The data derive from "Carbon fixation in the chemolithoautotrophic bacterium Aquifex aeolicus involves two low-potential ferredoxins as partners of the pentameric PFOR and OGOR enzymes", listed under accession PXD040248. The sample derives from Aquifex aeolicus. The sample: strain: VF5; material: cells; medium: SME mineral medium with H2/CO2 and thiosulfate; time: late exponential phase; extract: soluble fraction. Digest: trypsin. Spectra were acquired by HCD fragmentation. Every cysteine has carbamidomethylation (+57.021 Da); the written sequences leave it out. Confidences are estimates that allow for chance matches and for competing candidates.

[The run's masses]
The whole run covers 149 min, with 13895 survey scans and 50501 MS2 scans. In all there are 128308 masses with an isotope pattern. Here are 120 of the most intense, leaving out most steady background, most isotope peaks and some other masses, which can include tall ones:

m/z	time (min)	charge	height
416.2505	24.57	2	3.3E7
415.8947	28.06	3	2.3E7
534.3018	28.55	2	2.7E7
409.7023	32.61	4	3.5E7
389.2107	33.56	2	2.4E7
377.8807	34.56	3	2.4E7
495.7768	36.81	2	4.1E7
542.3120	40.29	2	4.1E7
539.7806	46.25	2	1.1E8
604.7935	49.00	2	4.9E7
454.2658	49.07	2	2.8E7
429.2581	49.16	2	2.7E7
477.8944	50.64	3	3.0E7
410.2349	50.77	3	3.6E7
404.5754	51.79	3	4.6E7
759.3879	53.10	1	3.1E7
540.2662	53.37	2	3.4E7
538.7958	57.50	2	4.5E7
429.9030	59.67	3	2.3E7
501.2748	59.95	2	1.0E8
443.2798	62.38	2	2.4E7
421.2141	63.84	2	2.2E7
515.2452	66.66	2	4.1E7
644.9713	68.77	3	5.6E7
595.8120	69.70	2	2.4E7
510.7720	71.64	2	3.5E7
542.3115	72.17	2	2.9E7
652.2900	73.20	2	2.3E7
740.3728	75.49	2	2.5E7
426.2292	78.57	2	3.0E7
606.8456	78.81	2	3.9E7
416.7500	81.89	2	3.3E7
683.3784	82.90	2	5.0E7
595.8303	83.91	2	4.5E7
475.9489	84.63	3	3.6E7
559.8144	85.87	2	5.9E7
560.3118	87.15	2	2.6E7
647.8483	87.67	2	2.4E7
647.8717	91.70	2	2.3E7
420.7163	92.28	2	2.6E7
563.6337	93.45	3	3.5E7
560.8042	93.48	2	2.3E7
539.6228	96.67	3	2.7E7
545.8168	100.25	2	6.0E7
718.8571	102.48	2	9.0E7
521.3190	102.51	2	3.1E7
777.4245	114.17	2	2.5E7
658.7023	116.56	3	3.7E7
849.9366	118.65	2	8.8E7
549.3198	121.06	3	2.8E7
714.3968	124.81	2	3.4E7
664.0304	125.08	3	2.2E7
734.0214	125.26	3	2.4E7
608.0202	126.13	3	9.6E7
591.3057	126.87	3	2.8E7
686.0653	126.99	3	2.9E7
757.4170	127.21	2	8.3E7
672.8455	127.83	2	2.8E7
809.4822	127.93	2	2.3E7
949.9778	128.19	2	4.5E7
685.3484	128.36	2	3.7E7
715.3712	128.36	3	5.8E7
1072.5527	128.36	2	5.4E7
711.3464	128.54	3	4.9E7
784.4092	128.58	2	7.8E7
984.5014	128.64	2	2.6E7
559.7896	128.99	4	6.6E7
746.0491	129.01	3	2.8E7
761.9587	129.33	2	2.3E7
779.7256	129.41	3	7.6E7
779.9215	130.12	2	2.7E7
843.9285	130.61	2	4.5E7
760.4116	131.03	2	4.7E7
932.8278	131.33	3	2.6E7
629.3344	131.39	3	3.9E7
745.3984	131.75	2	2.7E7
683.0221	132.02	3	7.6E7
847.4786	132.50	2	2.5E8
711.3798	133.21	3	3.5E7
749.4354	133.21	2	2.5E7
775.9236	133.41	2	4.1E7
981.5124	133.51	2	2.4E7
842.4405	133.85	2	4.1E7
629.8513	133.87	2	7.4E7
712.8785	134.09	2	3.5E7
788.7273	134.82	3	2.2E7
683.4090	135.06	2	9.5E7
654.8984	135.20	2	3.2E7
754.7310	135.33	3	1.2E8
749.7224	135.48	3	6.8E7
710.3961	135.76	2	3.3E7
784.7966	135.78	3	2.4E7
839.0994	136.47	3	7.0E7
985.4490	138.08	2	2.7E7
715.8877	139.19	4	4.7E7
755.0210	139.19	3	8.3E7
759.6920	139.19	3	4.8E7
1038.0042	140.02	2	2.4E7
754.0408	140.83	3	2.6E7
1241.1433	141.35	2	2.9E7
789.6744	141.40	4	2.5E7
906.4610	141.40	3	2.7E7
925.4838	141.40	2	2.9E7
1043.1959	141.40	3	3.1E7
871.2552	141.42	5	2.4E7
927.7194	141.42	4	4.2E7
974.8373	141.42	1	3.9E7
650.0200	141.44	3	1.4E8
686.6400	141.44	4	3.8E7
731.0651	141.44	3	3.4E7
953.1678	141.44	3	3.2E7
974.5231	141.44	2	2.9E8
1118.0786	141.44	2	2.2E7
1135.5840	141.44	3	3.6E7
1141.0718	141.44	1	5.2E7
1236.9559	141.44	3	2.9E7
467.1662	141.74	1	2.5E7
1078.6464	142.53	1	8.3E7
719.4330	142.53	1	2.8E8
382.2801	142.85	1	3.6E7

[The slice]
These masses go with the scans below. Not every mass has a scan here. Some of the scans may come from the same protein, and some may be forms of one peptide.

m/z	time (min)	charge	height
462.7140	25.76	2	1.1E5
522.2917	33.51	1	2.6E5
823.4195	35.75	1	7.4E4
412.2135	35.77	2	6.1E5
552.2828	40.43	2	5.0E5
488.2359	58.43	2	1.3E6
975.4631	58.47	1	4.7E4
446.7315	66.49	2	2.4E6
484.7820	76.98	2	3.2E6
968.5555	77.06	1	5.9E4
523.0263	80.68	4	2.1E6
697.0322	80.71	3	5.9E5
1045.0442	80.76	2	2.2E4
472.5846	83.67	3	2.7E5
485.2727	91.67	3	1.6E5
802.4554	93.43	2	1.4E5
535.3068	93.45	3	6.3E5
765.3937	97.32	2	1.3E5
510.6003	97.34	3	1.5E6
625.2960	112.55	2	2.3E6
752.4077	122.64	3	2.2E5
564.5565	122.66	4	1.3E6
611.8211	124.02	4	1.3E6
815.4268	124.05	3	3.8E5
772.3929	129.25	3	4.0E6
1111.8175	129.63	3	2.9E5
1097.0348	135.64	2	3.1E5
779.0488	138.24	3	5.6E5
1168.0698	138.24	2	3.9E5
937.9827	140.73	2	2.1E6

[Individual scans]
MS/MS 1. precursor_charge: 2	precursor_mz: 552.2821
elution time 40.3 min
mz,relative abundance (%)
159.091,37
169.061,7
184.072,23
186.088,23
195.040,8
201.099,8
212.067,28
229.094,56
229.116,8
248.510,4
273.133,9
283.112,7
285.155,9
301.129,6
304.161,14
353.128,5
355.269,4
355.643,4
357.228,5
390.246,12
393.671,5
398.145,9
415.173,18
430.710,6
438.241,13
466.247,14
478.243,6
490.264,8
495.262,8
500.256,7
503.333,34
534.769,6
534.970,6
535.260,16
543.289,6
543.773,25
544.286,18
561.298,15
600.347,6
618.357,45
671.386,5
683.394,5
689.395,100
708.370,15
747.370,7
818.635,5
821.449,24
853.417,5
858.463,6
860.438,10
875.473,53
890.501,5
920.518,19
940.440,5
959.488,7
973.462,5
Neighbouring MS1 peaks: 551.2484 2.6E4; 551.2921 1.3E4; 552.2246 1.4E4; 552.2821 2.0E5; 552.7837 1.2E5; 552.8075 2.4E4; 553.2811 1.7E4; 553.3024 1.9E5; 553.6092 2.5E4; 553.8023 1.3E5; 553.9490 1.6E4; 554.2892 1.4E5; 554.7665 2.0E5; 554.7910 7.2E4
Ions assigned: 390.246 -> y3 +SRK; 503.333 -> y4 +I; 618.357 -> y5 +D; 689.395 -> y6 +A; 875.473 -> y7 +W; 438.241 -> y7++; 495.262 -> y8++ +N; 229.094 -> b2 +NN; 415.173 -> b3 +W; 600.347 -> y5-H2O; 671.386 -> y6-H2O; 212.067 -> b2-NH3; 398.145 -> b3-NH3; 201.099 -> a2; 543.773 -> prec-NH3++; 229.116 -> int. DI; 273.133 -> int. NW-CO; 301.129 -> int. NW; 357.228 -> int. ISR; 159.091 -> immonium W
First choice: NNWADISRK, 0.99
Protein: Glycosidase (aq_1142, O67215)

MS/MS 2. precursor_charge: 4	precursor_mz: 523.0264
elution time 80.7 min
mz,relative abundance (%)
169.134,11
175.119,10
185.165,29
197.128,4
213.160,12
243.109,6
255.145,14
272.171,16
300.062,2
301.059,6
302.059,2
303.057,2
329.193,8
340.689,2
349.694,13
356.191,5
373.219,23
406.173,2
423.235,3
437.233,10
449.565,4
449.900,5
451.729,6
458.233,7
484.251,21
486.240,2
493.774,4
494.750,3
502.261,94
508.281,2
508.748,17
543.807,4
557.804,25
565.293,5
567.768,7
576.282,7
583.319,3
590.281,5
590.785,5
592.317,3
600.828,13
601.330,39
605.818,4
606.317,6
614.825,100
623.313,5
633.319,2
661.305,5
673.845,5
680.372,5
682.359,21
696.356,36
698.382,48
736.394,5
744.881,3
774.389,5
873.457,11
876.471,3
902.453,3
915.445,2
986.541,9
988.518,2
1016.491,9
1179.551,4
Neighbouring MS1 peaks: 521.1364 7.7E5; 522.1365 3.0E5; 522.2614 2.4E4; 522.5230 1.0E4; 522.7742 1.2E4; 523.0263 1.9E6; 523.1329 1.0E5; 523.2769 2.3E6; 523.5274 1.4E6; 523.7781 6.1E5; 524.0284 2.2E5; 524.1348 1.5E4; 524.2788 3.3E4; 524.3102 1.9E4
Ions assigned: 175.119 -> y1 +R; 272.171 -> y2 +P; 373.219 -> y3 +T; 502.261 -> y4 +E; 601.330 -> y5 +V; 698.382 -> y6 +P; 349.694 -> y6++; 213.160 -> b2 +VI; 623.313 -> b6; 736.394 -> b7 +I; 873.457 -> b8 +H; 437.233 -> b8++; 986.541 -> b9 +I; 493.774 -> b9++; 557.804 -> b10++ +Q; 614.825 -> b11++ +N; 696.356 -> b12++ +Y; 744.881 -> b13++ +P; 255.145 -> y2-NH3; 356.191 -> y3-NH3; 484.251 -> y4-H2O; 583.319 -> y5-H2O; 680.372 -> y6-H2O; 340.689 -> y6-H2O++; 605.818 -> b11-H2O++; 606.317 -> b11-NH3++; 185.165 -> a2; 169.134 -> int. PV-CO; 197.128 -> int. PV; 243.109 -> int. QN; 406.173 -> int. QNY
First choice: VITGHDIHIQNYPVETPR, 0.99
Protein: Glycosidase (aq_1142, O67215)

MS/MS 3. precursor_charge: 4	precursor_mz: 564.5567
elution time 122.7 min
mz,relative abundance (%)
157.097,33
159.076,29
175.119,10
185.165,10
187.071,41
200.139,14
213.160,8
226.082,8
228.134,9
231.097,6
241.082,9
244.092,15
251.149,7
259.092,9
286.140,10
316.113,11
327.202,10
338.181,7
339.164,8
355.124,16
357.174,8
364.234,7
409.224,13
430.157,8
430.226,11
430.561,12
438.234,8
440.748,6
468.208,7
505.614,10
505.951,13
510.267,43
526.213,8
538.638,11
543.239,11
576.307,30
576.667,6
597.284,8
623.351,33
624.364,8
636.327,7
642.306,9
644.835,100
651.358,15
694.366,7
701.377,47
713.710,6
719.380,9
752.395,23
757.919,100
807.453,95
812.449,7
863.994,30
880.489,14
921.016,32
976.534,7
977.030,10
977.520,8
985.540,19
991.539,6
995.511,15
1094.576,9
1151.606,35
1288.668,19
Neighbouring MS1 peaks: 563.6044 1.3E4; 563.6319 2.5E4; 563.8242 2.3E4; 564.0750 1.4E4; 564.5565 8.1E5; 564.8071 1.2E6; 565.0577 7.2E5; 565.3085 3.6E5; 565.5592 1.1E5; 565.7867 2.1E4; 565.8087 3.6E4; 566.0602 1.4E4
Ions assigned: 175.119 -> y1 +R; 338.181 -> y2 +Y; 510.267 -> y4 +TA; 623.351 -> y5 +L; 752.395 -> y6 +E; 880.489 -> y7 +K; 440.748 -> y7++; 995.511 -> y8 +D; 1094.576 -> y9 +V; 1151.606 -> y10 +G; 576.307 -> y10++; 1288.668 -> y11 +H; 644.835 -> y11++; 430.226 -> y11+++; 701.377 -> y12++ +I; 757.919 -> y13++ +L; 505.614 -> y13+++; 807.453 -> y14++ +V; 538.638 -> y14+++; 863.994 -> y15++ +L; 921.016 -> y16++ +N; 985.540 -> y17++ +E; 719.380 -> y19+++ +GE; 157.097 -> b2 +VG; 286.140 -> b3 +E; 642.306 -> b6 +ENL; 694.366 -> b19+++; 636.327 -> y11-NH3++; 976.534 -> y17-H2O++; 977.030 -> y17-NH3++; 159.076 -> int. GE-CO; 185.165 -> int. LV-CO; 187.071 -> int. GE; 200.139 -> int. NL-CO; 213.160 -> int. LV; 226.082 -> int. EN-H2O; 228.134 -> int. NL; 231.097 -> int. EE-CO; 241.082 -> int. EE-H2O; 244.092 -> int. EN; 251.149 -> int. IH; 259.092 -> int. EE; 316.113 -> int. GEE; 327.202 -> int. NLV; 339.164 -> int. ENL-H2O; 357.174 -> int. ENL; 364.234 -> int. LIH; 430.157 -> int. GEEN; 430.561 -> y11+++ 13C; 505.951 -> y13+++ 13C
First choice: VGEENLVLIHGVDKELTAYR, 0.99
Protein: Glycosidase (aq_1142, O67215)

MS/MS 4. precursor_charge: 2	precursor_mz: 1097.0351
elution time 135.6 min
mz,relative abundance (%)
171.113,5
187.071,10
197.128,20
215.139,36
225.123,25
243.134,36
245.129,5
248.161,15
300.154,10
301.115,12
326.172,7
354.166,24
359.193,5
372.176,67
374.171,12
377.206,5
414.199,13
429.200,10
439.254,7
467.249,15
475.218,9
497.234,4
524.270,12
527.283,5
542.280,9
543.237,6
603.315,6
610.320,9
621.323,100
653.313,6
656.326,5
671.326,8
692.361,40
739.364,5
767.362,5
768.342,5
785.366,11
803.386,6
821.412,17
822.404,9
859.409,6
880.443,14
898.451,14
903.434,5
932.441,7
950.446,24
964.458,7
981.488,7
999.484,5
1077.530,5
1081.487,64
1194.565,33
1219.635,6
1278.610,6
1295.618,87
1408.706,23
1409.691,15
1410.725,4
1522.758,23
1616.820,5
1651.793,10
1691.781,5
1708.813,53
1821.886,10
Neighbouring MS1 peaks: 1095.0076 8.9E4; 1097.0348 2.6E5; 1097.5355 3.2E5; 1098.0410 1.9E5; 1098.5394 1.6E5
Ions assigned: 248.161 -> y2 +TK; 377.206 -> y3 +E; 524.270 -> y4 +F; 621.323 -> y5 +P; 692.361 -> y6 +A; 821.412 -> y7 +E; 950.446 -> y8 +E; 1081.487 -> y9 +M; 1194.565 -> y10 +I; 1295.618 -> y11 +T; 1408.706 -> y12 +I; 1522.758 -> y13 +N; 1651.793 -> y14 +E; 1708.813 -> y15 +G; 1821.886 -> y16 +I; 243.134 -> b2 +EI; 372.176 -> b3 +E; 542.280 -> b5 +IG; 671.326 -> b6 +E; 785.366 -> b7 +N; 898.451 -> b8 +I; 999.484 -> b9 +T; 359.193 -> y3-H2O; 603.315 -> y5-H2O; 803.386 -> y7-H2O; 932.441 -> y8-H2O; 1278.610 -> y11-NH3; 1691.781 -> y15-NH3; 225.123 -> b2-H2O; 354.166 -> b3-H2O; 467.249 -> b4-H2O; 653.313 -> b6-H2O; 767.362 -> b7-H2O; 768.342 -> b7-NH3; 880.443 -> b8-H2O; 981.488 -> b9-H2O; 215.139 -> a2; 171.113 -> int. IG; 187.071 -> int. GE; 245.129 -> int. PF; 300.154 -> int. EIG; 301.115 -> int. GEN; 374.171 -> int. PFE; 414.199 -> int. IGEN; 429.200 -> int. EIGE; 475.218 -> int. PFET
First choice: EIEIGENITIMEEAPFETK, 0.99
Protein: Glycosidase (aq_1142, O67215)

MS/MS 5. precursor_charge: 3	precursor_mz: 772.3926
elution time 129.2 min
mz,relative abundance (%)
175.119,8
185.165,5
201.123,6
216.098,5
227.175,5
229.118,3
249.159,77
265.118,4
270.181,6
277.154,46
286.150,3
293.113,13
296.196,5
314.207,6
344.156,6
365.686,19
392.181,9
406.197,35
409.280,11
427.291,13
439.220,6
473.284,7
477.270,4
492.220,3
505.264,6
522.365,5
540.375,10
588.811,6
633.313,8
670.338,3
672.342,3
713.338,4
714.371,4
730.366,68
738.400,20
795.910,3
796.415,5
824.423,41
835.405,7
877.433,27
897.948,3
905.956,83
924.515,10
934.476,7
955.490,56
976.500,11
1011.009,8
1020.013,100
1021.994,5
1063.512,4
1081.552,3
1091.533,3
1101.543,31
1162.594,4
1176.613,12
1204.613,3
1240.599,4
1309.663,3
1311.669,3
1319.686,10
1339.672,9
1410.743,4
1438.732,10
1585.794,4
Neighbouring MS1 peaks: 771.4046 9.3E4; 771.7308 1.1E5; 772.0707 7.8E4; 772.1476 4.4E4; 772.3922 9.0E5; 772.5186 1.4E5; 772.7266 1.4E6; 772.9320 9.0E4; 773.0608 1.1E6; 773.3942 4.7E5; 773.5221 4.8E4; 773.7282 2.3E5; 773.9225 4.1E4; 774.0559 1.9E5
Ions assigned: 175.119 -> y1 +R; 473.284 -> y4 +GIQ; 633.313 -> y5 +C; 730.366 -> y6 +P; 365.686 -> y6++; 877.433 -> y7 +F; 439.220 -> y7++; 976.500 -> y8 +V; 1319.686 -> y11 +PFV; 738.400 -> y12++ +R; 795.910 -> y13++ +D; 824.423 -> y14++ +G; 905.956 -> y15++ +Y; 955.490 -> y16++ +V; 1020.013 -> y17++ +E; 1101.543 -> y18++ +Y; 277.154 -> b2 +IY; 406.197 -> b3 +E; 505.264 -> b4 +V; 1240.599 -> b10; 1339.672 -> b11 +V; 670.338 -> b11++; 1438.732 -> b12 +V; 1585.794 -> b13 +F; 286.150 -> y2-NH3; 713.338 -> y6-NH3; 1011.009 -> y17-H2O++; 249.159 -> a2; 477.270 -> a4; 1311.669 -> a11; 1410.743 -> a12; 201.123 -> int. EV-CO; 229.118 -> int. EV; 265.118 -> int. YE-CO; 293.113 -> int. YE; 392.181 -> int. YEV; 492.220 -> int. YGDR; 796.415 -> y13++ 13C
First choice: IYEVYGDRPFVVFPCGIQR, 0.99
Protein: Glycosidase (aq_1142, O67215)

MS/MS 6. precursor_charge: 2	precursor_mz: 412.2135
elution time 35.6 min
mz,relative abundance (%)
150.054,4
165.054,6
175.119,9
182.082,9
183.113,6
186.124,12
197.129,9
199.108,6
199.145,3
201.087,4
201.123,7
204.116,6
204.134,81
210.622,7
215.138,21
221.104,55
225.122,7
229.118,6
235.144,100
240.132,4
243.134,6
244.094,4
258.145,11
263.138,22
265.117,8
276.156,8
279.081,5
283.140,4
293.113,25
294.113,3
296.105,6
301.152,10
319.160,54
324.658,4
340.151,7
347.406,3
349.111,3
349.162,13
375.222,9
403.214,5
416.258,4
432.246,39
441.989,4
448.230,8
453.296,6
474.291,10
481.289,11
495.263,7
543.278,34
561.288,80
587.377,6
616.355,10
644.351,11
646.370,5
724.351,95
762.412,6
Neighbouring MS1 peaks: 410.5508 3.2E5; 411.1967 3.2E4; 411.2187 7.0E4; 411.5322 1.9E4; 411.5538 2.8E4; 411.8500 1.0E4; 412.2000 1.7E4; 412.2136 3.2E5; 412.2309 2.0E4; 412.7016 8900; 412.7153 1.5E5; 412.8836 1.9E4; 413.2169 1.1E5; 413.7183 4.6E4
Ions assigned: 204.134 -> y2 +GK; 319.160 -> y3 +D; 432.246 -> y4 +I; 561.288 -> y5 +E; 724.351 -> y6 +Y; 263.138 -> b2 +VY; 186.124 -> y2-H2O; 301.152 -> y3-H2O; 543.278 -> y5-H2O; 235.144 -> a2; 201.123 -> int. ID-CO; 215.138 -> int. EI-CO; 225.122 -> int. EI-H2O; 229.118 -> int. ID; 243.134 -> int. EI; 265.117 -> int. YE-CO; 293.113 -> int. YE
First choice: VYEIDGK, 0.99
Protein: Glycosidase (aq_1142, O67215)

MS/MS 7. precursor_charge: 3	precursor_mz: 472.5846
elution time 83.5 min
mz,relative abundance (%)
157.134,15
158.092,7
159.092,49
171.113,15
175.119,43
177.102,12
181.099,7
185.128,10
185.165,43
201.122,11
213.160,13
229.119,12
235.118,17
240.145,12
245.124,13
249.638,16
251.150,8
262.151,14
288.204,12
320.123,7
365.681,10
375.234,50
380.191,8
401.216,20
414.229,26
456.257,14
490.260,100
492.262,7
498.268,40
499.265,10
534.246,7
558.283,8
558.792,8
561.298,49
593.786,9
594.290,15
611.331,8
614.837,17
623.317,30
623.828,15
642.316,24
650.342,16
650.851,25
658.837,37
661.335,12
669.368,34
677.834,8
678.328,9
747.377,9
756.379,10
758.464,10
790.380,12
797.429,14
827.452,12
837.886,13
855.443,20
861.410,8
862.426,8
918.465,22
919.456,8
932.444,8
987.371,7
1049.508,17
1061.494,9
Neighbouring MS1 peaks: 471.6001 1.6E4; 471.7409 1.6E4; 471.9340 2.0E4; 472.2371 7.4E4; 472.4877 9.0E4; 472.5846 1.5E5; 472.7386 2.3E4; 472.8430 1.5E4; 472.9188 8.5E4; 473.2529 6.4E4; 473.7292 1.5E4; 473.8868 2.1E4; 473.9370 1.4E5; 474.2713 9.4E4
Ions assigned: 175.119 -> y1 +R; 262.151 -> y2 +S; 375.234 -> y3 +I; 490.260 -> y4 +D; 561.298 -> y5 +A; 747.377 -> y6 +W; 861.410 -> y7 +N; 623.317 -> y10++ +LRN(+0.98); 658.837 -> y11++ +A; 171.113 -> b2 +VA; 669.368 -> b6; 855.443 -> b7 +W; 158.092 -> y1-NH3; 245.124 -> y2-NH3; 365.681 -> y6-NH3++; 827.452 -> a7; 157.134 -> int. AL-CO; 185.128 -> int. AL; 201.122 -> int. IS; 229.119 -> int. DI; 456.257 -> int. ALRN(+0.98); 159.092 -> immonium W
First choice: VALRN(+0.98)NWADISR, 0.65; alternatively VALRNN(+0.98)WADISR, 0.30
Protein: Glycosidase (aq_1142, O67215)

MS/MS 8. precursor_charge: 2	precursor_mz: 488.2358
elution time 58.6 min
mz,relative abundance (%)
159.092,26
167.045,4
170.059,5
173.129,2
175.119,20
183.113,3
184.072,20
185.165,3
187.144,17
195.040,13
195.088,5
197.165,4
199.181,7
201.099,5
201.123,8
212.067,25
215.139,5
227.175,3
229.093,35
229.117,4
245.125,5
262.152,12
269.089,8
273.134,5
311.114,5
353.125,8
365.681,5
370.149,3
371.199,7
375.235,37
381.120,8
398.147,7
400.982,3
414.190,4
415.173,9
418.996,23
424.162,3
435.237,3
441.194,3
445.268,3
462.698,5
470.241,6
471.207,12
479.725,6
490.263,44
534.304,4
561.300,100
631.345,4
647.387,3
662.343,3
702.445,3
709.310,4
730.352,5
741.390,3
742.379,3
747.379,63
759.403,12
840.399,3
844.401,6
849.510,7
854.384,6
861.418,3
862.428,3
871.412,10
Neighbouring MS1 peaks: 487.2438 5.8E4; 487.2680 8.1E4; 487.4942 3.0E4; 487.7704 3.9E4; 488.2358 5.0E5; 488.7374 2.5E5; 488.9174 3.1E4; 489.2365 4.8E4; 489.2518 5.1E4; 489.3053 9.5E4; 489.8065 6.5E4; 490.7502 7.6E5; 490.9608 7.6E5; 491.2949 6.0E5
Compared with scan 1, this peptide measures about 128.09 Da lighter. Recurring here: scan 1's b2 and b3. Moved by the same mass: that scan's y3 to 262.152 (y2 here), y4 to 375.235 (y3 here), y5 to 490.263 (y4 here), y6 to 561.300 (y5 here), y7 to 747.379 (y6 here).
Ions assigned: 175.119 -> y1 +R; 262.152 -> y2 +S; 375.235 -> y3 +I; 490.263 -> y4 +D; 561.300 -> y5 +A; 747.379 -> y6 +W; 861.418 -> y7 +N; 229.093 -> b2 +NN; 415.173 -> b3 +W; 245.125 -> y2-NH3; 730.352 -> y6-NH3; 365.681 -> y6-NH3++; 844.401 -> y7-NH3; 212.067 -> b2-NH3; 398.147 -> b3-NH3; 201.099 -> a2; 479.725 -> prec-NH3++; 173.129 -> int. IS-CO; 183.113 -> int. IS-H2O; 201.123 -> int. IS; 229.117 -> int. DI; 159.092 -> immonium W; 862.428 -> y7 13C
First choice: NNWADISR, 0.99
Protein: Glycosidase (aq_1142, O67215)

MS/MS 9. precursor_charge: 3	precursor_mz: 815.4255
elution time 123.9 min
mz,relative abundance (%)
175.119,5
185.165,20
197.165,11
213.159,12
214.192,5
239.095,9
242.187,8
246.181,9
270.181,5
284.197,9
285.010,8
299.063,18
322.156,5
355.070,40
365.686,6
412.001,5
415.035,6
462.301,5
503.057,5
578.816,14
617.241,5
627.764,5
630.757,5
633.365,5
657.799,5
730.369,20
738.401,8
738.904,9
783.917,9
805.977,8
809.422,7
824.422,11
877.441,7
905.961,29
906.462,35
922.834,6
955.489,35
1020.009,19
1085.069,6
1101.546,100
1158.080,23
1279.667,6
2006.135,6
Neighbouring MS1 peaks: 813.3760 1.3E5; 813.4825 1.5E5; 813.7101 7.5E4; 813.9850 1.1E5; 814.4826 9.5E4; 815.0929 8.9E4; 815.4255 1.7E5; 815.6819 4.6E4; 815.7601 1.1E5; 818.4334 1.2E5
Ions assigned: 175.119 -> y1 +R; 730.369 -> y6; 365.686 -> y6++; 877.441 -> y7 +F; 738.401 -> y12++; 824.422 -> y14++ +GD; 905.961 -> y15++ +Y; 955.489 -> y16++ +V; 1020.009 -> y17++ +E; 1101.546 -> y18++ +Y; 1158.080 -> y19++ +I; 242.187 -> b2 +KI; 633.365 -> b5 +YEV; 783.917 -> b13++; 214.192 -> a2; 809.422 -> prec-NH3+++; 738.904 -> y12++ 13C; 906.462 -> y15++ 13C
First choice: KIYEVYGDRPFVVFPCGIQR via the M+1 peak, 0.99
Protein: Glycosidase (aq_1142, O67215)

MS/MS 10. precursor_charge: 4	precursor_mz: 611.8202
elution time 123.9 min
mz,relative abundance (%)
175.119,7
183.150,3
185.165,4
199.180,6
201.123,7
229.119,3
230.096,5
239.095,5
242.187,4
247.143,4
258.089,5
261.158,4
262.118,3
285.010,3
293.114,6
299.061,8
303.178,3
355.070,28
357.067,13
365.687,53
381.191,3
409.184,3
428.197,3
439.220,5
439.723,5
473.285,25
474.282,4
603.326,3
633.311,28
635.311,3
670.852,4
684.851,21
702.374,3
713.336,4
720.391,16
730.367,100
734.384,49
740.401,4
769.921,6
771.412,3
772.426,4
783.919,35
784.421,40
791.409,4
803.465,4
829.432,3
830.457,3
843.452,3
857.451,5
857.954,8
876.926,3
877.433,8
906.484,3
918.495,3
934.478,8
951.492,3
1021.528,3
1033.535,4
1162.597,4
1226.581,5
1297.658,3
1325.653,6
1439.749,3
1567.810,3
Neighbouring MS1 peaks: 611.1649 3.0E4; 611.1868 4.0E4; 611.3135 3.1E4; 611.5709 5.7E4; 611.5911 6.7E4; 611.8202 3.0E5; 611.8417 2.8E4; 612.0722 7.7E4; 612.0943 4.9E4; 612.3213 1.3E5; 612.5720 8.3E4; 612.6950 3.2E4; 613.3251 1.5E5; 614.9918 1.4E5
Ions assigned: 175.119 -> y1 +R; 303.178 -> y2 +Q; 473.285 -> y4 +GI; 633.311 -> y5 +C; 730.367 -> y6 +P; 365.687 -> y6++; 877.433 -> y7 +F; 439.220 -> y7++; 242.187 -> b2 +KI; 684.851 -> b11++; 734.384 -> b12++ +V; 783.919 -> b13++ +V; 857.451 -> b14++ +F; 713.336 -> y6-NH3; 201.123 -> int. EV-CO; 229.119 -> int. EV; 230.096 -> int. PC-CO; 247.143 -> int. FV; 258.089 -> int. PC; 293.114 -> int. YE; 428.197 -> int. PCGI; 439.723 -> y7++ 13C; 784.421 -> b13++ 13C; 857.954 -> b14++ 13C
First choice: KIYEVYGDRPFVVFPCGIQR via the M+1 peak, 0.90
Protein: Glycosidase (aq_1142, O67215)

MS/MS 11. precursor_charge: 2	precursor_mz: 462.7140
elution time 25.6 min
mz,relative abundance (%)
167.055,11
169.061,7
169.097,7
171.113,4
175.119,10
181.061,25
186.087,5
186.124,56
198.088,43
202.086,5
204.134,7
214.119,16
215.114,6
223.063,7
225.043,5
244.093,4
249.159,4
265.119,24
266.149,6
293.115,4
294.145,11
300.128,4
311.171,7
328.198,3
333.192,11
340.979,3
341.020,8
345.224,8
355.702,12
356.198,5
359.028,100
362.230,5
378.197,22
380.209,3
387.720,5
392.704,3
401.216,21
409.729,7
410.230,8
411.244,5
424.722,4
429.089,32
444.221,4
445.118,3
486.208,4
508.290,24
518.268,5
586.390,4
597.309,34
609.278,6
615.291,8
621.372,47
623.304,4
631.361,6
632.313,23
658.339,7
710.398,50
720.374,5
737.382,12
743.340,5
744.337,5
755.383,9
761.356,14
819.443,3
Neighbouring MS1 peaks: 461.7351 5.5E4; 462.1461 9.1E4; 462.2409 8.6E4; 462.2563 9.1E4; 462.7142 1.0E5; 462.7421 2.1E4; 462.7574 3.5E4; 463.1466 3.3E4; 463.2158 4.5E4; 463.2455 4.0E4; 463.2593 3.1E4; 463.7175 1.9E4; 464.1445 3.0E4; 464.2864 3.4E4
Ions assigned: 333.192 -> y2 +WK; 518.268 -> y4 +GQ; 632.313 -> y5 +N; 761.356 -> y6 +E; 293.115 -> b2 +YE; 444.221 -> y3-NH3; 615.291 -> y5-NH3; 743.340 -> y6-H2O; 744.337 -> y6-NH3; 265.119 -> a2
First choice: YENGQWK, 0.90
Protein: Glycosidase (aq_1142, O67215)

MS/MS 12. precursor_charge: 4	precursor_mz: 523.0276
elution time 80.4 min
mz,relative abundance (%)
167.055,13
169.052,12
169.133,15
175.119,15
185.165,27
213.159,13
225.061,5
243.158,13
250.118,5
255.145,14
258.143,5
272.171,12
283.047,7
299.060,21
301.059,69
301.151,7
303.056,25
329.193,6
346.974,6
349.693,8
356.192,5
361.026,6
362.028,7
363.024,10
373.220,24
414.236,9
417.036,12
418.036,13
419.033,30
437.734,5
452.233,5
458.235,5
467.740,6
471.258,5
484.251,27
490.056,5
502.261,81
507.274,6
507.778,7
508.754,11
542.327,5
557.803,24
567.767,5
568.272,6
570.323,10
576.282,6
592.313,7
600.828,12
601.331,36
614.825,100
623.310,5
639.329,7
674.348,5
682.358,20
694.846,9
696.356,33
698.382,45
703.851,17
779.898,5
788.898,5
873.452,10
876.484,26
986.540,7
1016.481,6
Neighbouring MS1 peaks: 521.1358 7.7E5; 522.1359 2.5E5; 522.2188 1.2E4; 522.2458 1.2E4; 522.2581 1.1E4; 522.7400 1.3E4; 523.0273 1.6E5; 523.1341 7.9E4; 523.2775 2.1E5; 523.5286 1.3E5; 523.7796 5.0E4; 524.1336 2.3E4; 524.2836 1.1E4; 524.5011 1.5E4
Same precursor as scan 2 and at about the same time. Recurring here: that scan's b12++, y1, y2, y3, y4, y5, y6 and y6++.
Ions assigned: 175.119 -> y1 +R; 272.171 -> y2 +P; 373.220 -> y3 +T; 502.261 -> y4 +E; 601.331 -> y5 +V; 698.382 -> y6 +P; 349.693 -> y6++; 213.159 -> b2 +VI; 623.310 -> b6; 873.452 -> b8 +IH; 986.540 -> b9 +I; 557.803 -> b10++ +Q; 614.825 -> b11++ +N; 696.356 -> b12++ +Y; 255.145 -> y2-NH3; 356.192 -> y3-NH3; 484.251 -> y4-H2O; 185.165 -> a2
First choice: VITGHDIHIQNYPVETPR, 0.99
Protein: Glycosidase (aq_1142, O67215)

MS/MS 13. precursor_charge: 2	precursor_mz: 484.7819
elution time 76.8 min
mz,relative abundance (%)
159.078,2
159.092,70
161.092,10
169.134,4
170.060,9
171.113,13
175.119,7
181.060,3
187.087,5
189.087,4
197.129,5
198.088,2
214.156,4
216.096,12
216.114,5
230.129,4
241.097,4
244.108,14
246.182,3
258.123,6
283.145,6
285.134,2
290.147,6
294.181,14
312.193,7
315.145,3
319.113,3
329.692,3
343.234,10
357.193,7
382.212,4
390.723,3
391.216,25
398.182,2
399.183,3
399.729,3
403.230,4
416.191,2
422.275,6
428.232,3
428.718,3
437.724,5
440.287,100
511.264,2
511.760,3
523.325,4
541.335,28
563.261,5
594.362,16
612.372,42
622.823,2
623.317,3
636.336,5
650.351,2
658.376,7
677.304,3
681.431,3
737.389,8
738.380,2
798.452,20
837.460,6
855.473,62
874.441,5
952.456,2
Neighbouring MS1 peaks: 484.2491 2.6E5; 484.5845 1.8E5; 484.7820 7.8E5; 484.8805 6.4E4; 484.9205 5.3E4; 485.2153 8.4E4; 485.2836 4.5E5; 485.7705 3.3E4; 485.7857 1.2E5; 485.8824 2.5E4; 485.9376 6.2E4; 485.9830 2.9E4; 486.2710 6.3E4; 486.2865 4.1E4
Ions assigned: 246.182 -> y2 +VK; 343.234 -> y3 +P; 440.287 -> y4 +P; 541.335 -> y5 +T; 612.372 -> y6 +A; 798.452 -> y7 +W; 399.729 -> y7++; 855.473 -> y8 +G; 171.113 -> b2 +IG; 357.193 -> b3 +W; 428.232 -> b4 +A; 422.275 -> y4-H2O; 523.325 -> y5-H2O; 594.362 -> y6-H2O; 390.723 -> y7-H2O++; 391.216 -> y7-NH3++; 837.460 -> y8-H2O; 511.264 -> b5-H2O; 169.134 -> int. PV-CO; 197.129 -> int. PV; 216.114 -> int. GW-CO; 230.129 -> int. WA-CO; 244.108 -> int. GW; 258.123 -> int. WA; 294.181 -> int. PPV; 315.145 -> int. GWA; 416.191 -> int. GWAT; 159.092 -> immonium W
First choice: IGWATPPVK, 0.99
Protein: Glycosidase (aq_1142, O67215)

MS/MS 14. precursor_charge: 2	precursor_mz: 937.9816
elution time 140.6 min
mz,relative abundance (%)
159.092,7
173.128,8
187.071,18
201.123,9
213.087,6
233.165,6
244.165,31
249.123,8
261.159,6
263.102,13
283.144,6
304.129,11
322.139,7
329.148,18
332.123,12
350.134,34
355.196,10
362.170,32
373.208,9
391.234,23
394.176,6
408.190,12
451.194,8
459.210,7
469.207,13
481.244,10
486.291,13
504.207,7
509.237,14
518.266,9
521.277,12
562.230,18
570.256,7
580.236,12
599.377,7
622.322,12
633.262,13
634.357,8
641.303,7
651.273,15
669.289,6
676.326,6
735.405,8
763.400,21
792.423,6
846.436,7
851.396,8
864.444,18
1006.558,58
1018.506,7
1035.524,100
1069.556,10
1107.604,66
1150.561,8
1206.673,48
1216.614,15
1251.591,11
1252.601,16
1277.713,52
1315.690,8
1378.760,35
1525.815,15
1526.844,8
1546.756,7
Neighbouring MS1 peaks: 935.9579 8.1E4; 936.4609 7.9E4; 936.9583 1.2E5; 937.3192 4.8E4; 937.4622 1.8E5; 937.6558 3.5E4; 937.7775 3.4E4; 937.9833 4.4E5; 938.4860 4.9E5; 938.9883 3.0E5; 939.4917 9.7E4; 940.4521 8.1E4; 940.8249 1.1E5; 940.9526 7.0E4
Ions assigned: 244.165 -> y2 +PK; 373.208 -> y3 +E; 486.291 -> y4 +L; 599.377 -> y5 +I; 1006.558 -> y8 +PFY; 1107.604 -> y9 +T; 1206.673 -> y10 +V; 1277.713 -> y11 +A; 1378.760 -> y12 +T; 1525.815 -> y13 +F; 187.071 -> b2 +EG; 350.134 -> b3 +Y; 669.289 -> b6 +FTA; 355.196 -> y3-H2O; 332.123 -> b3-H2O; 580.236 -> b5-H2O; 651.273 -> b6-H2O; 851.396 -> b8-H2O; 322.139 -> a3; 173.128 -> int. VT-CO; 201.123 -> int. VT; 249.123 -> int. FT; 408.190 -> int. PFY; 469.207 -> int. GYFT; 521.277 -> int. PFYI; 634.357 -> int. PFYIL; 763.400 -> int. PFYILE
First choice: EGYFTAVTPFYILEPK, 0.99
Protein: Glycosidase (aq_1142, O67215)
Looks chimeric with: FDVFITDPPETFAAFR, 2+, precursor 936.96. Ions: 263.102 -> b2; 362.170 -> b3; 509.237 -> b4; 622.322 -> b5; 1035.524 -> y9; 1251.591 -> y11

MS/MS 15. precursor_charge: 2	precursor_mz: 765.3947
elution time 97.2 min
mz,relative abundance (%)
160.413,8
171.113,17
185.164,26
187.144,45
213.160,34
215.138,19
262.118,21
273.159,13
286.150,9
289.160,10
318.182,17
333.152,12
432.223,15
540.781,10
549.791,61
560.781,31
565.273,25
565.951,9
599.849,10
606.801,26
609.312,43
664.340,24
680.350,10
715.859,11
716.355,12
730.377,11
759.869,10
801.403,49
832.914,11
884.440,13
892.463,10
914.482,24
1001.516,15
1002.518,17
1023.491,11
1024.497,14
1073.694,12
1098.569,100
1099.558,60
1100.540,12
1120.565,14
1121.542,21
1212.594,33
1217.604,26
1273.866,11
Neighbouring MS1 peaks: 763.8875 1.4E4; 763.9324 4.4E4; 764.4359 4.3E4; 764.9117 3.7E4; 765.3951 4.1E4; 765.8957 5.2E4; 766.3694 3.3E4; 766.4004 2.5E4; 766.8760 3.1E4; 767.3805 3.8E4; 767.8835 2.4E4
Ions assigned: 289.160 -> y2 +NR; 565.273 -> y4 +FE; 664.340 -> y5 +V; 801.403 -> y6 +H; 914.482 -> y7 +I; 1001.516 -> y8 +S; 1098.569 -> y9 +P; 549.791 -> y9++; 680.350 -> y11++ +FN; 715.859 -> y12++ +A; 171.113 -> b2 +VA; 318.182 -> b3 +F; 432.223 -> b4 +N; 540.781 -> y9-H2O++; 262.118 -> int. FN; 716.355 -> y12++ 13C; 1002.518 -> y8 13C
First choice: VAFNPSIHVFENR, 0.99
Protein: Glycosidase (aq_1142, O67215)

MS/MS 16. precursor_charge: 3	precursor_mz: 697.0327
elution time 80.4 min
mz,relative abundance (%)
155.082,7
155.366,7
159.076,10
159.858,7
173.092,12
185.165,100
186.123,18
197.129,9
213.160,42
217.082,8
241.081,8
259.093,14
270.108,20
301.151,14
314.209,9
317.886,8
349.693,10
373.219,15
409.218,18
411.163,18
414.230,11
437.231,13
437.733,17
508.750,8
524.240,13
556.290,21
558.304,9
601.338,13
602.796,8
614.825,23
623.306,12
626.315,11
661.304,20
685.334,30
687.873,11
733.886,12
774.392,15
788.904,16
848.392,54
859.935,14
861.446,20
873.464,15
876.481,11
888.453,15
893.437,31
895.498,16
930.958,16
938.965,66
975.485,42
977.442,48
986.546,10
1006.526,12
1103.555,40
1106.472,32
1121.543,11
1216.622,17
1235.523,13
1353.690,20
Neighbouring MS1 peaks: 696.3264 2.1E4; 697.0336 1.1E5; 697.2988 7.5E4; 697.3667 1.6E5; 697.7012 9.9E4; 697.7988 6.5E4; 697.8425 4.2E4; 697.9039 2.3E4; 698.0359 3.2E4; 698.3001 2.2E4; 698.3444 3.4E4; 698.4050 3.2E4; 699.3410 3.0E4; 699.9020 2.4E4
The same neutral mass as scan 2, in a different charge state and at about the same time. Recurring here: scan 2's b6, b8, b8++, b9, b11++, y3, y5 and y6++.
Ions assigned: 373.219 -> y3 +TPR; 601.338 -> y5 +VE; 349.693 -> y6++ +P; 861.446 -> y7 +Y; 975.485 -> y8 +N; 1103.555 -> y9 +Q; 1216.622 -> y10 +I; 1353.690 -> y11 +H; 733.886 -> y12++ +I; 859.935 -> y14++ +HD; 888.453 -> y15++ +G; 938.965 -> y16++ +T; 626.315 -> y16+++; 213.160 -> b2 +VI; 314.209 -> b3 +T; 623.306 -> b6 +GHD; 873.464 -> b8 +IH; 437.231 -> b8++; 986.546 -> b9 +I; 614.825 -> b11++ +QN; 185.165 -> a2; 197.129 -> int. PV; 411.163 -> int. TGHD
First choice: VITGHDIHIQNYPVETPR, 0.99
Protein: Glycosidase (aq_1142, O67215)
Looks chimeric with: ASEEEYEFAYR, 2+, precursor 697.30. Ions: 159.076 -> b2; 409.218 -> y3; 556.290 -> y4; 685.334 -> y5; 848.392 -> y6; 977.442 -> y7; 1106.472 -> y8; 1235.523 -> y9

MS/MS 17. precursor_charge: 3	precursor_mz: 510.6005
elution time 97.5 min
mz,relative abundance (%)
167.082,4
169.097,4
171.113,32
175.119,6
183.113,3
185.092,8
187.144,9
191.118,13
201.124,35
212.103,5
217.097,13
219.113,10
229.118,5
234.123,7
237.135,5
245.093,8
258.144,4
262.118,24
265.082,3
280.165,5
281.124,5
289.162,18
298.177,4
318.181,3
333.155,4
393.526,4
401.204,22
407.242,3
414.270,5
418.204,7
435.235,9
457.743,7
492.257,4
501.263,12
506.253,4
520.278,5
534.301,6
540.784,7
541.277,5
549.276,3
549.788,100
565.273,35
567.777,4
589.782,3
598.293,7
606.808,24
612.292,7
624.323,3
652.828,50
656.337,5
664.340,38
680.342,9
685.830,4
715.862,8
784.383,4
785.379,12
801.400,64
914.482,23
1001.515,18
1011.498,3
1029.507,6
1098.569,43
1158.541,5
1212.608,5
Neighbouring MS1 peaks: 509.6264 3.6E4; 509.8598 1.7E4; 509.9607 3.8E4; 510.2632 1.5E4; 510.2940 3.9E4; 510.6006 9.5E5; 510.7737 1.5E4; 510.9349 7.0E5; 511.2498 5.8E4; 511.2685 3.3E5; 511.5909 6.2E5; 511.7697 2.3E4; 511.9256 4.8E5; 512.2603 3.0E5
The same neutral mass as scan 15, in a different charge state and at about the same time. Shared peaks include that scan's y5, y6, y7, y8, y9, y9++, y11++ and y12++.
Ions assigned: 175.119 -> y1 +R; 289.162 -> y2 +N; 418.204 -> y3 +E; 565.273 -> y4 +F; 664.340 -> y5 +V; 801.400 -> y6 +H; 401.204 -> y6++; 914.482 -> y7 +I; 457.743 -> y7++; 1001.515 -> y8 +S; 501.263 -> y8++; 1098.569 -> y9 +P; 549.788 -> y9++; 1212.608 -> y10 +N; 606.808 -> y10++; 680.342 -> y11++ +F; 715.862 -> y12++ +A; 171.113 -> b2 +VA; 318.181 -> b3 +F; 492.257 -> y8-H2O++; 540.784 -> y9-H2O++; 541.277 -> y9-NH3++; 598.293 -> b6-H2O; 167.082 -> int. PS-H2O; 183.113 -> int. SI-H2O; 185.092 -> int. PS; 191.118 -> int. AF-CO; 201.124 -> int. SI; 212.103 -> int. NP; 219.113 -> int. AF; 234.123 -> int. FN-CO; 237.135 -> int. HV; 262.118 -> int. FN; 280.165 -> int. PSI-H2O; 298.177 -> int. PSI; 333.155 -> int. AFN; 435.235 -> int. PSIH; 534.301 -> int. PSIHV
First choice: VAFNPSIHVFENR, 0.99
Protein: Glycosidase (aq_1142, O67215)

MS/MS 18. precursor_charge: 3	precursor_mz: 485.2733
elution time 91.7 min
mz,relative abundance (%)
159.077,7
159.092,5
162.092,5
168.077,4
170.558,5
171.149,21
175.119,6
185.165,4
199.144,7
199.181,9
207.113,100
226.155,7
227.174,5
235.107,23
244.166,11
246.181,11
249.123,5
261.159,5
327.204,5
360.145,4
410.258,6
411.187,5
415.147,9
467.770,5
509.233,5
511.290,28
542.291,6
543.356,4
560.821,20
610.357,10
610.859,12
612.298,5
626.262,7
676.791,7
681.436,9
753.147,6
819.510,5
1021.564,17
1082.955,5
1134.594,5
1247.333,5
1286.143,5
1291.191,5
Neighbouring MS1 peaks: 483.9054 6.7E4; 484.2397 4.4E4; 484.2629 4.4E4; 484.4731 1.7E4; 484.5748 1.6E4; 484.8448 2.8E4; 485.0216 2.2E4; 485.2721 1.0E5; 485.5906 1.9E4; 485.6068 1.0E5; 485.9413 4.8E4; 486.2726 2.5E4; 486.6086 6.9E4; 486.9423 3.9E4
Ions assigned: 246.181 -> y2 +VK; 819.510 -> y7; 410.258 -> y7++; 467.770 -> y8++ +D; 1021.564 -> y9 +S; 511.290 -> y9++; 560.821 -> y10++ +V; 610.357 -> y11++ +V; 235.107 -> b2 +SF; 207.113 -> a2; 171.149 -> int. VV-CO; 199.144 -> int. VV; 261.159 -> int. FL; 610.859 -> y11++ 13C
First choice: SFVVSDKNAFLVK, 0.99
Protein: Glycosidase (aq_1142, O67215)

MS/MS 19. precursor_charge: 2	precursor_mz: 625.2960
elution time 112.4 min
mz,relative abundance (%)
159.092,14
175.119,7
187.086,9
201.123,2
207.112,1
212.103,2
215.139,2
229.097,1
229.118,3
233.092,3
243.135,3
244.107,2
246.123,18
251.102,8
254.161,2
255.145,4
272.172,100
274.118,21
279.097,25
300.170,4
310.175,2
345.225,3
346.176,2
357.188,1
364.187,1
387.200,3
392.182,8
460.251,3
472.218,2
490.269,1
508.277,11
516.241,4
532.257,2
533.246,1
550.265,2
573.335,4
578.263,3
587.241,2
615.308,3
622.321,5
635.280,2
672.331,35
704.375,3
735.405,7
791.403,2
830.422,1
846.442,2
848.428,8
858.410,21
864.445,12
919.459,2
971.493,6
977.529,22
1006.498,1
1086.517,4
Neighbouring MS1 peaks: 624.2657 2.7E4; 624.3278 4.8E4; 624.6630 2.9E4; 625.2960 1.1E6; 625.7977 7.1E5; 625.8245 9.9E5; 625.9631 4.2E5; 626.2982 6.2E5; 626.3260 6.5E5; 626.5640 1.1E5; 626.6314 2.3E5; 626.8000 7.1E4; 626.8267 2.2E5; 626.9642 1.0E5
Ions assigned: 175.119 -> y1 +R; 272.172 -> y2 +P; 387.200 -> y3 +D; 516.241 -> y4 +E; 615.308 -> y5 +V; 672.331 -> y6 +G; 858.410 -> y7 +W; 971.493 -> y8 +L; 1086.517 -> y9 +D; 279.097 -> b2 +YD; 392.182 -> b3 +L; 578.263 -> b4 +W; 635.280 -> b5 +G; 254.161 -> y2-H2O; 255.145 -> y2-NH3; 251.102 -> a2; 364.187 -> a3; 550.265 -> a4; 201.123 -> int. DL-CO; 229.118 -> int. DL; 244.107 -> int. WG; 300.170 -> int. LW; 472.218 -> int. DLWG; 159.092 -> immonium W
First choice: YDLWGVEDPR, 0.99
Protein: Glycosidase (aq_1142, O67215)
Looks chimeric with: SWLELNPTYK, 2+, precursor 625.82. Ions: 274.118 -> b2; 310.175 -> y2; 508.277 -> y4; 622.321 -> y5; 735.405 -> y6; 864.445 -> y7; 977.529 -> y8

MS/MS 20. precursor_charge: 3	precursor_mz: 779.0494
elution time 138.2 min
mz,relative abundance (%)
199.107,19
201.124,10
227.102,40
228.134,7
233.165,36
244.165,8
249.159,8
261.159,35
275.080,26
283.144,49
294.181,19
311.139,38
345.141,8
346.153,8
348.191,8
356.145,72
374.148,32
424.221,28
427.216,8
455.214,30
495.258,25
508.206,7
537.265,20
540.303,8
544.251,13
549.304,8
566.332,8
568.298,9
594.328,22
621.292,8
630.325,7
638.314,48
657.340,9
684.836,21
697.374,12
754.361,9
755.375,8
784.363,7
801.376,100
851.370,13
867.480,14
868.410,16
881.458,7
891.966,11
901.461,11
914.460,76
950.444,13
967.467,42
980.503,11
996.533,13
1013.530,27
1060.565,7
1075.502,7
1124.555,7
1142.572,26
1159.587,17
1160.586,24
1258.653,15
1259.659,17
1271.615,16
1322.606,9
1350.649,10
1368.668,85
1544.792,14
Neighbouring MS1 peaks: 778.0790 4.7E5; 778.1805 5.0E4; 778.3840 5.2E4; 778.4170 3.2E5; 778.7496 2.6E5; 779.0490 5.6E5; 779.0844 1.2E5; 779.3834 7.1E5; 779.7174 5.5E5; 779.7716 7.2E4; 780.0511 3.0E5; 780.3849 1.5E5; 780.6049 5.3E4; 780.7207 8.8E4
Ions assigned: 294.181 -> y2 +FK; 537.265 -> y4 +NE; 638.314 -> y5 +T; 801.376 -> y6 +Y; 914.460 -> y7 +L; 1013.530 -> y8 +V; 1142.572 -> y9 +E; 1271.615 -> y10 +E; 1368.668 -> y11 +P; 684.836 -> y11++; 311.139 -> b2 +FY; 424.221 -> b3 +L; 495.258 -> b4 +A; 594.328 -> b5 +V; 754.361 -> b6 +C; 967.467 -> b8 +NV; 1322.606 -> b11 +PEE; 621.292 -> y5-NH3; 1124.555 -> y9-H2O; 1350.649 -> y11-H2O; 851.370 -> b7-NH3; 950.444 -> b8-NH3; 283.144 -> a2; 566.332 -> a5; 199.107 -> int. PE-CO; 227.102 -> int. PE; 275.080 -> int. CN; 345.141 -> int. TNE; 348.191 -> int. YLA; 356.145 -> int. PEE; 374.148 -> int. VCN; 455.214 -> int. VPEE; 508.206 -> int. YTNE; 568.298 -> int. PEEVL
First choice: FYLAVCNVPEEVLYTNEFK, 0.99
Protein: Glycosidase (aq_1142, O67215)

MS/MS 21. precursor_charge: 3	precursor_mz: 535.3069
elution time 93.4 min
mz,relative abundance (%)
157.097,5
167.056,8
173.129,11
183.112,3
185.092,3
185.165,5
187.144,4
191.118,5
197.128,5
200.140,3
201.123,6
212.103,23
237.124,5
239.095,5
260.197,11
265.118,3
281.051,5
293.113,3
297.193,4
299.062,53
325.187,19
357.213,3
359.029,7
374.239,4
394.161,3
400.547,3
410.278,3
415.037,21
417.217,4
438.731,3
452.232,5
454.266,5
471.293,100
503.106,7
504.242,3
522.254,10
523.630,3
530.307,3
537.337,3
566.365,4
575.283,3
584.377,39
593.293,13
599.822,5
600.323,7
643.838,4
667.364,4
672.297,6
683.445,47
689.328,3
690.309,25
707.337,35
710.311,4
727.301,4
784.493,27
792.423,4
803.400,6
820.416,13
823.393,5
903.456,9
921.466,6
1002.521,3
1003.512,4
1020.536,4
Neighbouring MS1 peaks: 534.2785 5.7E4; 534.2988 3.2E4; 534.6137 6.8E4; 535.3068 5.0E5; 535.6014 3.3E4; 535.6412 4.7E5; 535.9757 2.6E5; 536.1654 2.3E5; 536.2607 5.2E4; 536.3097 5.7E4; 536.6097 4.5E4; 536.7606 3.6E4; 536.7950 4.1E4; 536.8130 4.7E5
Ions assigned: 260.197 -> y2 +IK; 374.239 -> y3 +N; 471.293 -> y4 +P; 584.377 -> y5 +L; 683.445 -> y6 +V; 784.493 -> y7 +T; 522.254 -> b4; 593.293 -> b5 +A; 707.337 -> b6 +N; 820.416 -> b7 +L; 921.466 -> b8 +T; 1020.536 -> b9 +V; 357.213 -> y3-NH3; 454.266 -> y4-NH3; 504.242 -> b4-H2O; 575.283 -> b5-H2O; 689.328 -> b6-H2O; 690.309 -> b6-NH3; 803.400 -> b7-NH3; 903.456 -> b8-H2O; 452.232 -> b8-H2O++; 1002.521 -> b9-H2O; 1003.512 -> b9-NH3; 792.423 -> a7; 173.129 -> int. TV-CO; 183.112 -> int. TV-H2O; 201.123 -> int. TV; 212.103 -> int. PN; 237.124 -> int. TY-CO; 265.118 -> int. TY; 293.113 -> int. YE; 325.187 -> int. LPN; 394.161 -> int. TYE
First choice: KTYEANLTVLPNIK, 0.99
Protein: Glycosidase (aq_1142, O67215)

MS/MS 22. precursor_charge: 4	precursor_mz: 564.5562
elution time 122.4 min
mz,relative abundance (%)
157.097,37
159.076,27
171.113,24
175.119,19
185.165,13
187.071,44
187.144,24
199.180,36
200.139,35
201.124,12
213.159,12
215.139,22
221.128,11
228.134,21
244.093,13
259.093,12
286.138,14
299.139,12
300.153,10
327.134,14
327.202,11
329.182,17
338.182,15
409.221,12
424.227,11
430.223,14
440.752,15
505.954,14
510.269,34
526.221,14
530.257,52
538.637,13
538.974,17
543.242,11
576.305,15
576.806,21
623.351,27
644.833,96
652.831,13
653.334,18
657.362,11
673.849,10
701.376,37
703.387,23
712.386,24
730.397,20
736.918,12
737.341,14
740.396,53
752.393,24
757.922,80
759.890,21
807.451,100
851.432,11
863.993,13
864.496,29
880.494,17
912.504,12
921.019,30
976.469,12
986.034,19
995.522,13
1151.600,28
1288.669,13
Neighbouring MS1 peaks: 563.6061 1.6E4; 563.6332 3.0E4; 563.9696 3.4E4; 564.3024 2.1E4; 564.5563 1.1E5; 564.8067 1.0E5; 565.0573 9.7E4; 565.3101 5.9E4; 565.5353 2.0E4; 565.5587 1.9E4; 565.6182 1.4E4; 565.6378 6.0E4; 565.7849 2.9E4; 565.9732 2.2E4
The same precursor as scan 3 and at about the same time. Shared peaks include scan 3's y11++, y11+++, y12++, y13++, y14++, y14+++, y15++ and y16++.
Ions assigned: 175.119 -> y1 +R; 338.182 -> y2 +Y; 409.221 -> y3 +A; 510.269 -> y4 +T; 623.351 -> y5 +L; 752.393 -> y6 +E; 880.494 -> y7 +K; 440.752 -> y7++; 995.522 -> y8 +D; 1151.600 -> y10 +GV; 576.305 -> y10++; 1288.669 -> y11 +H; 644.833 -> y11++; 430.223 -> y11+++; 701.376 -> y12++ +I; 757.922 -> y13++ +L; 807.451 -> y14++ +V; 538.637 -> y14+++; 863.993 -> y15++ +L; 921.019 -> y16++ +N; 657.362 -> y17+++ +E; 157.097 -> b2 +VG; 286.138 -> b3 +E; 912.504 -> y16-NH3++; 159.076 -> int. GE-CO; 185.165 -> int. LV-CO; 187.071 -> int. GE; 187.144 -> int. LT-CO; 200.139 -> int. NL-CO; 213.159 -> int. LV; 215.139 -> int. LT; 228.134 -> int. NL; 244.093 -> int. EN; 259.093 -> int. EE; 327.202 -> int. NLV; 538.974 -> y14+++ 13C; 576.806 -> y10++ 13C
First choice: VGEENLVLIHGVDKELTAYR, 0.99
Protein: Glycosidase (aq_1142, O67215)

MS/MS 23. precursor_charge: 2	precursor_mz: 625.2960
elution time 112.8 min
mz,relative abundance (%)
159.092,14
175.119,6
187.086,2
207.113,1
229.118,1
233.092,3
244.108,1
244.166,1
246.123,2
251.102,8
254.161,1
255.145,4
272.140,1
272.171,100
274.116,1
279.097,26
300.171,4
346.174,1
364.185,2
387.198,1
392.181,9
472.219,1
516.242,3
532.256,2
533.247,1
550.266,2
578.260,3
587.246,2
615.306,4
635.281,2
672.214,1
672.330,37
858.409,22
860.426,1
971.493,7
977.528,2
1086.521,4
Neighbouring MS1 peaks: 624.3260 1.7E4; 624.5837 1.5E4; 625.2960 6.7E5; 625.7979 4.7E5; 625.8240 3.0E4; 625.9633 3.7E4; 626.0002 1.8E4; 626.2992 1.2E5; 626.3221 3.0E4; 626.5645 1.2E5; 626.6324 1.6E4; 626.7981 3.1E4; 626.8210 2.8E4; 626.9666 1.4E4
Same precursor as scan 19 and at about the same time. Shared peaks include that scan's y2, y3, y4, y5, y6, y7, y8 and y9.
Ions assigned: 175.119 -> y1 +R; 272.171 -> y2 +P; 387.198 -> y3 +D; 516.242 -> y4 +E; 615.306 -> y5 +V; 672.330 -> y6 +G; 858.409 -> y7 +W; 971.493 -> y8 +L; 1086.521 -> y9 +D; 279.097 -> b2 +YD; 392.181 -> b3 +L; 578.260 -> b4 +W; 635.281 -> b5 +G; 254.161 -> y2-H2O; 255.145 -> y2-NH3; 251.102 -> a2; 364.185 -> a3; 550.266 -> a4; 229.118 -> int. DL; 244.108 -> int. WG; 300.171 -> int. LW; 472.219 -> int. DLWG; 159.092 -> immonium W
First choice: YDLWGVEDPR, 0.99
Protein: Glycosidase (aq_1142, O67215)

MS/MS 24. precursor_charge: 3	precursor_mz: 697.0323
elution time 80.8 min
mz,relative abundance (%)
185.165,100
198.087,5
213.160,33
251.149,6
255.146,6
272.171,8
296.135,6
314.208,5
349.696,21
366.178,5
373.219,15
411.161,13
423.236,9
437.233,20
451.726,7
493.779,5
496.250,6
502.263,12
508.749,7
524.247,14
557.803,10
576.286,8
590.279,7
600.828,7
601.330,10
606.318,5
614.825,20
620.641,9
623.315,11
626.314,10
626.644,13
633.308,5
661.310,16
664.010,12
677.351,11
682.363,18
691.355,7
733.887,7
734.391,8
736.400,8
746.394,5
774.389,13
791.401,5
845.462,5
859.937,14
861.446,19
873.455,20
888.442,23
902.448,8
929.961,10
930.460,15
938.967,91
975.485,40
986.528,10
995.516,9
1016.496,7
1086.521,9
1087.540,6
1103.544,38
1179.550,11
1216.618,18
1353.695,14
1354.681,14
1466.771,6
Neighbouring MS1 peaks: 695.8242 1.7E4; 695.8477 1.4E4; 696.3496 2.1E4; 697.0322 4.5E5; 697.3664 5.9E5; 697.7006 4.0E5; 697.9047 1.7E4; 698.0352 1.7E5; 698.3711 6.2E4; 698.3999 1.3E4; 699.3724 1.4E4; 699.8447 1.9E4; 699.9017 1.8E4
Same precursor as scan 16 and at about the same time. Shared peaks include scan 16's y9, y10, y11, y12++, y14++, y15++, y16++ and y16+++.
Ions assigned: 272.171 -> y2 +PR; 373.219 -> y3 +T; 502.263 -> y4 +E; 601.330 -> y5 +V; 349.696 -> y6++ +P; 861.446 -> y7 +Y; 975.485 -> y8 +N; 1103.544 -> y9 +Q; 1216.618 -> y10 +I; 1353.695 -> y11 +H; 677.351 -> y11++; 1466.771 -> y12 +I; 733.887 -> y12++; 791.401 -> y13++ +D; 859.937 -> y14++ +H; 888.442 -> y15++ +G; 938.967 -> y16++ +T; 626.314 -> y16+++; 995.516 -> y17++ +I; 664.010 -> y17+++; 213.160 -> b2 +VI; 314.208 -> b3 +T; 623.315 -> b6 +GHD; 736.400 -> b7 +I; 873.455 -> b8 +H; 437.233 -> b8++; 986.528 -> b9 +I; 493.779 -> b9++; 557.803 -> b10++ +Q; 614.825 -> b11++ +N; 255.146 -> y2-NH3; 1086.521 -> y9-NH3; 929.961 -> y16-H2O++; 930.460 -> y16-NH3++; 606.318 -> b11-NH3++; 185.165 -> a2; 845.462 -> a8; 691.355 -> prec-NH3+++; 251.149 -> int. IH; 296.135 -> int. TGH; 366.178 -> int. HDI; 411.161 -> int. TGHD; 626.644 -> y16+++ 13C; 734.391 -> y12++ 13C
First choice: VITGHDIHIQNYPVETPR, 0.99
Protein: Glycosidase (aq_1142, O67215)

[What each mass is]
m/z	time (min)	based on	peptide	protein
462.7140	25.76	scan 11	YENGQWK	Glycosidase (O67215)
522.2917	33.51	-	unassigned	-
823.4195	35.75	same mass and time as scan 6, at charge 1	VYEIDGK	Glycosidase (O67215)
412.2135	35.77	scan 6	VYEIDGK	Glycosidase (O67215)
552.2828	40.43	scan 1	NNWADISRK	Glycosidase (O67215)
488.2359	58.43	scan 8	NNWADISR	Glycosidase (O67215)
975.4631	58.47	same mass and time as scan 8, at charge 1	NNWADISR	Glycosidase (O67215)
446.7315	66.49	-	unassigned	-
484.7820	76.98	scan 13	IGWATPPVK	Glycosidase (O67215)
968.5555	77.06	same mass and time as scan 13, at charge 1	IGWATPPVK	Glycosidase (O67215)
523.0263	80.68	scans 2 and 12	VITGHDIHIQNYPVETPR	Glycosidase (O67215)
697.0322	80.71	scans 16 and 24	VITGHDIHIQNYPVETPR	Glycosidase (O67215)
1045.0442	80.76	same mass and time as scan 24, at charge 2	VITGHDIHIQNYPVETPR	Glycosidase (O67215)
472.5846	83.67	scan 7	VALRN(+0.98)NWADISR (site uncertain)	Glycosidase (O67215)
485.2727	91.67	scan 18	SFVVSDKNAFLVK	Glycosidase (O67215)
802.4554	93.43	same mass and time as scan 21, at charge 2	KTYEANLTVLPNIK	Glycosidase (O67215)
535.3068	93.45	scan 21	KTYEANLTVLPNIK	Glycosidase (O67215)
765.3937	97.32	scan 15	VAFNPSIHVFENR	Glycosidase (O67215)
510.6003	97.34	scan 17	VAFNPSIHVFENR	Glycosidase (O67215)
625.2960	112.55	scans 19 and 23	YDLWGVEDPR	Glycosidase (O67215)
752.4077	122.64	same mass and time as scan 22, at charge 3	VGEENLVLIHGVDKELTAYR	Glycosidase (O67215)
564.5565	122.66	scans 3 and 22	VGEENLVLIHGVDKELTAYR	Glycosidase (O67215)
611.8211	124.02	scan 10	KIYEVYGDRPFVVFPCGIQR via the M+1 peak	Glycosidase (O67215)
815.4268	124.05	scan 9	KIYEVYGDRPFVVFPCGIQR via the M+1 peak	Glycosidase (O67215)
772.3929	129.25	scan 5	IYEVYGDRPFVVFPCGIQR	Glycosidase (O67215)
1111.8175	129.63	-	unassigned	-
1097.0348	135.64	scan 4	EIEIGENITIMEEAPFETK	Glycosidase (O67215)
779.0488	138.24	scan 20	FYLAVCNVPEEVLYTNEFK	Glycosidase (O67215)
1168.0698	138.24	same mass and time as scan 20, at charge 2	FYLAVCNVPEEVLYTNEFK	Glycosidase (O67215)
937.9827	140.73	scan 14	EGYFTAVTPFYILEPK	Glycosidase (O67215)

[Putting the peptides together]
- Scans 1, 2, 3, 4, 5, 6, 7, 8, 9, 10, 11, 12, 13, 14, 15, 16, 17, 18, 19, 20, 21, 22, 23 and 24: 17 peptides of Glycosidase (aq_1142, O67215). These scans cover residues 2-14, 32-62, 96-126, 155-161, 174-186, 203-269 and 278-313 of its 349 residues.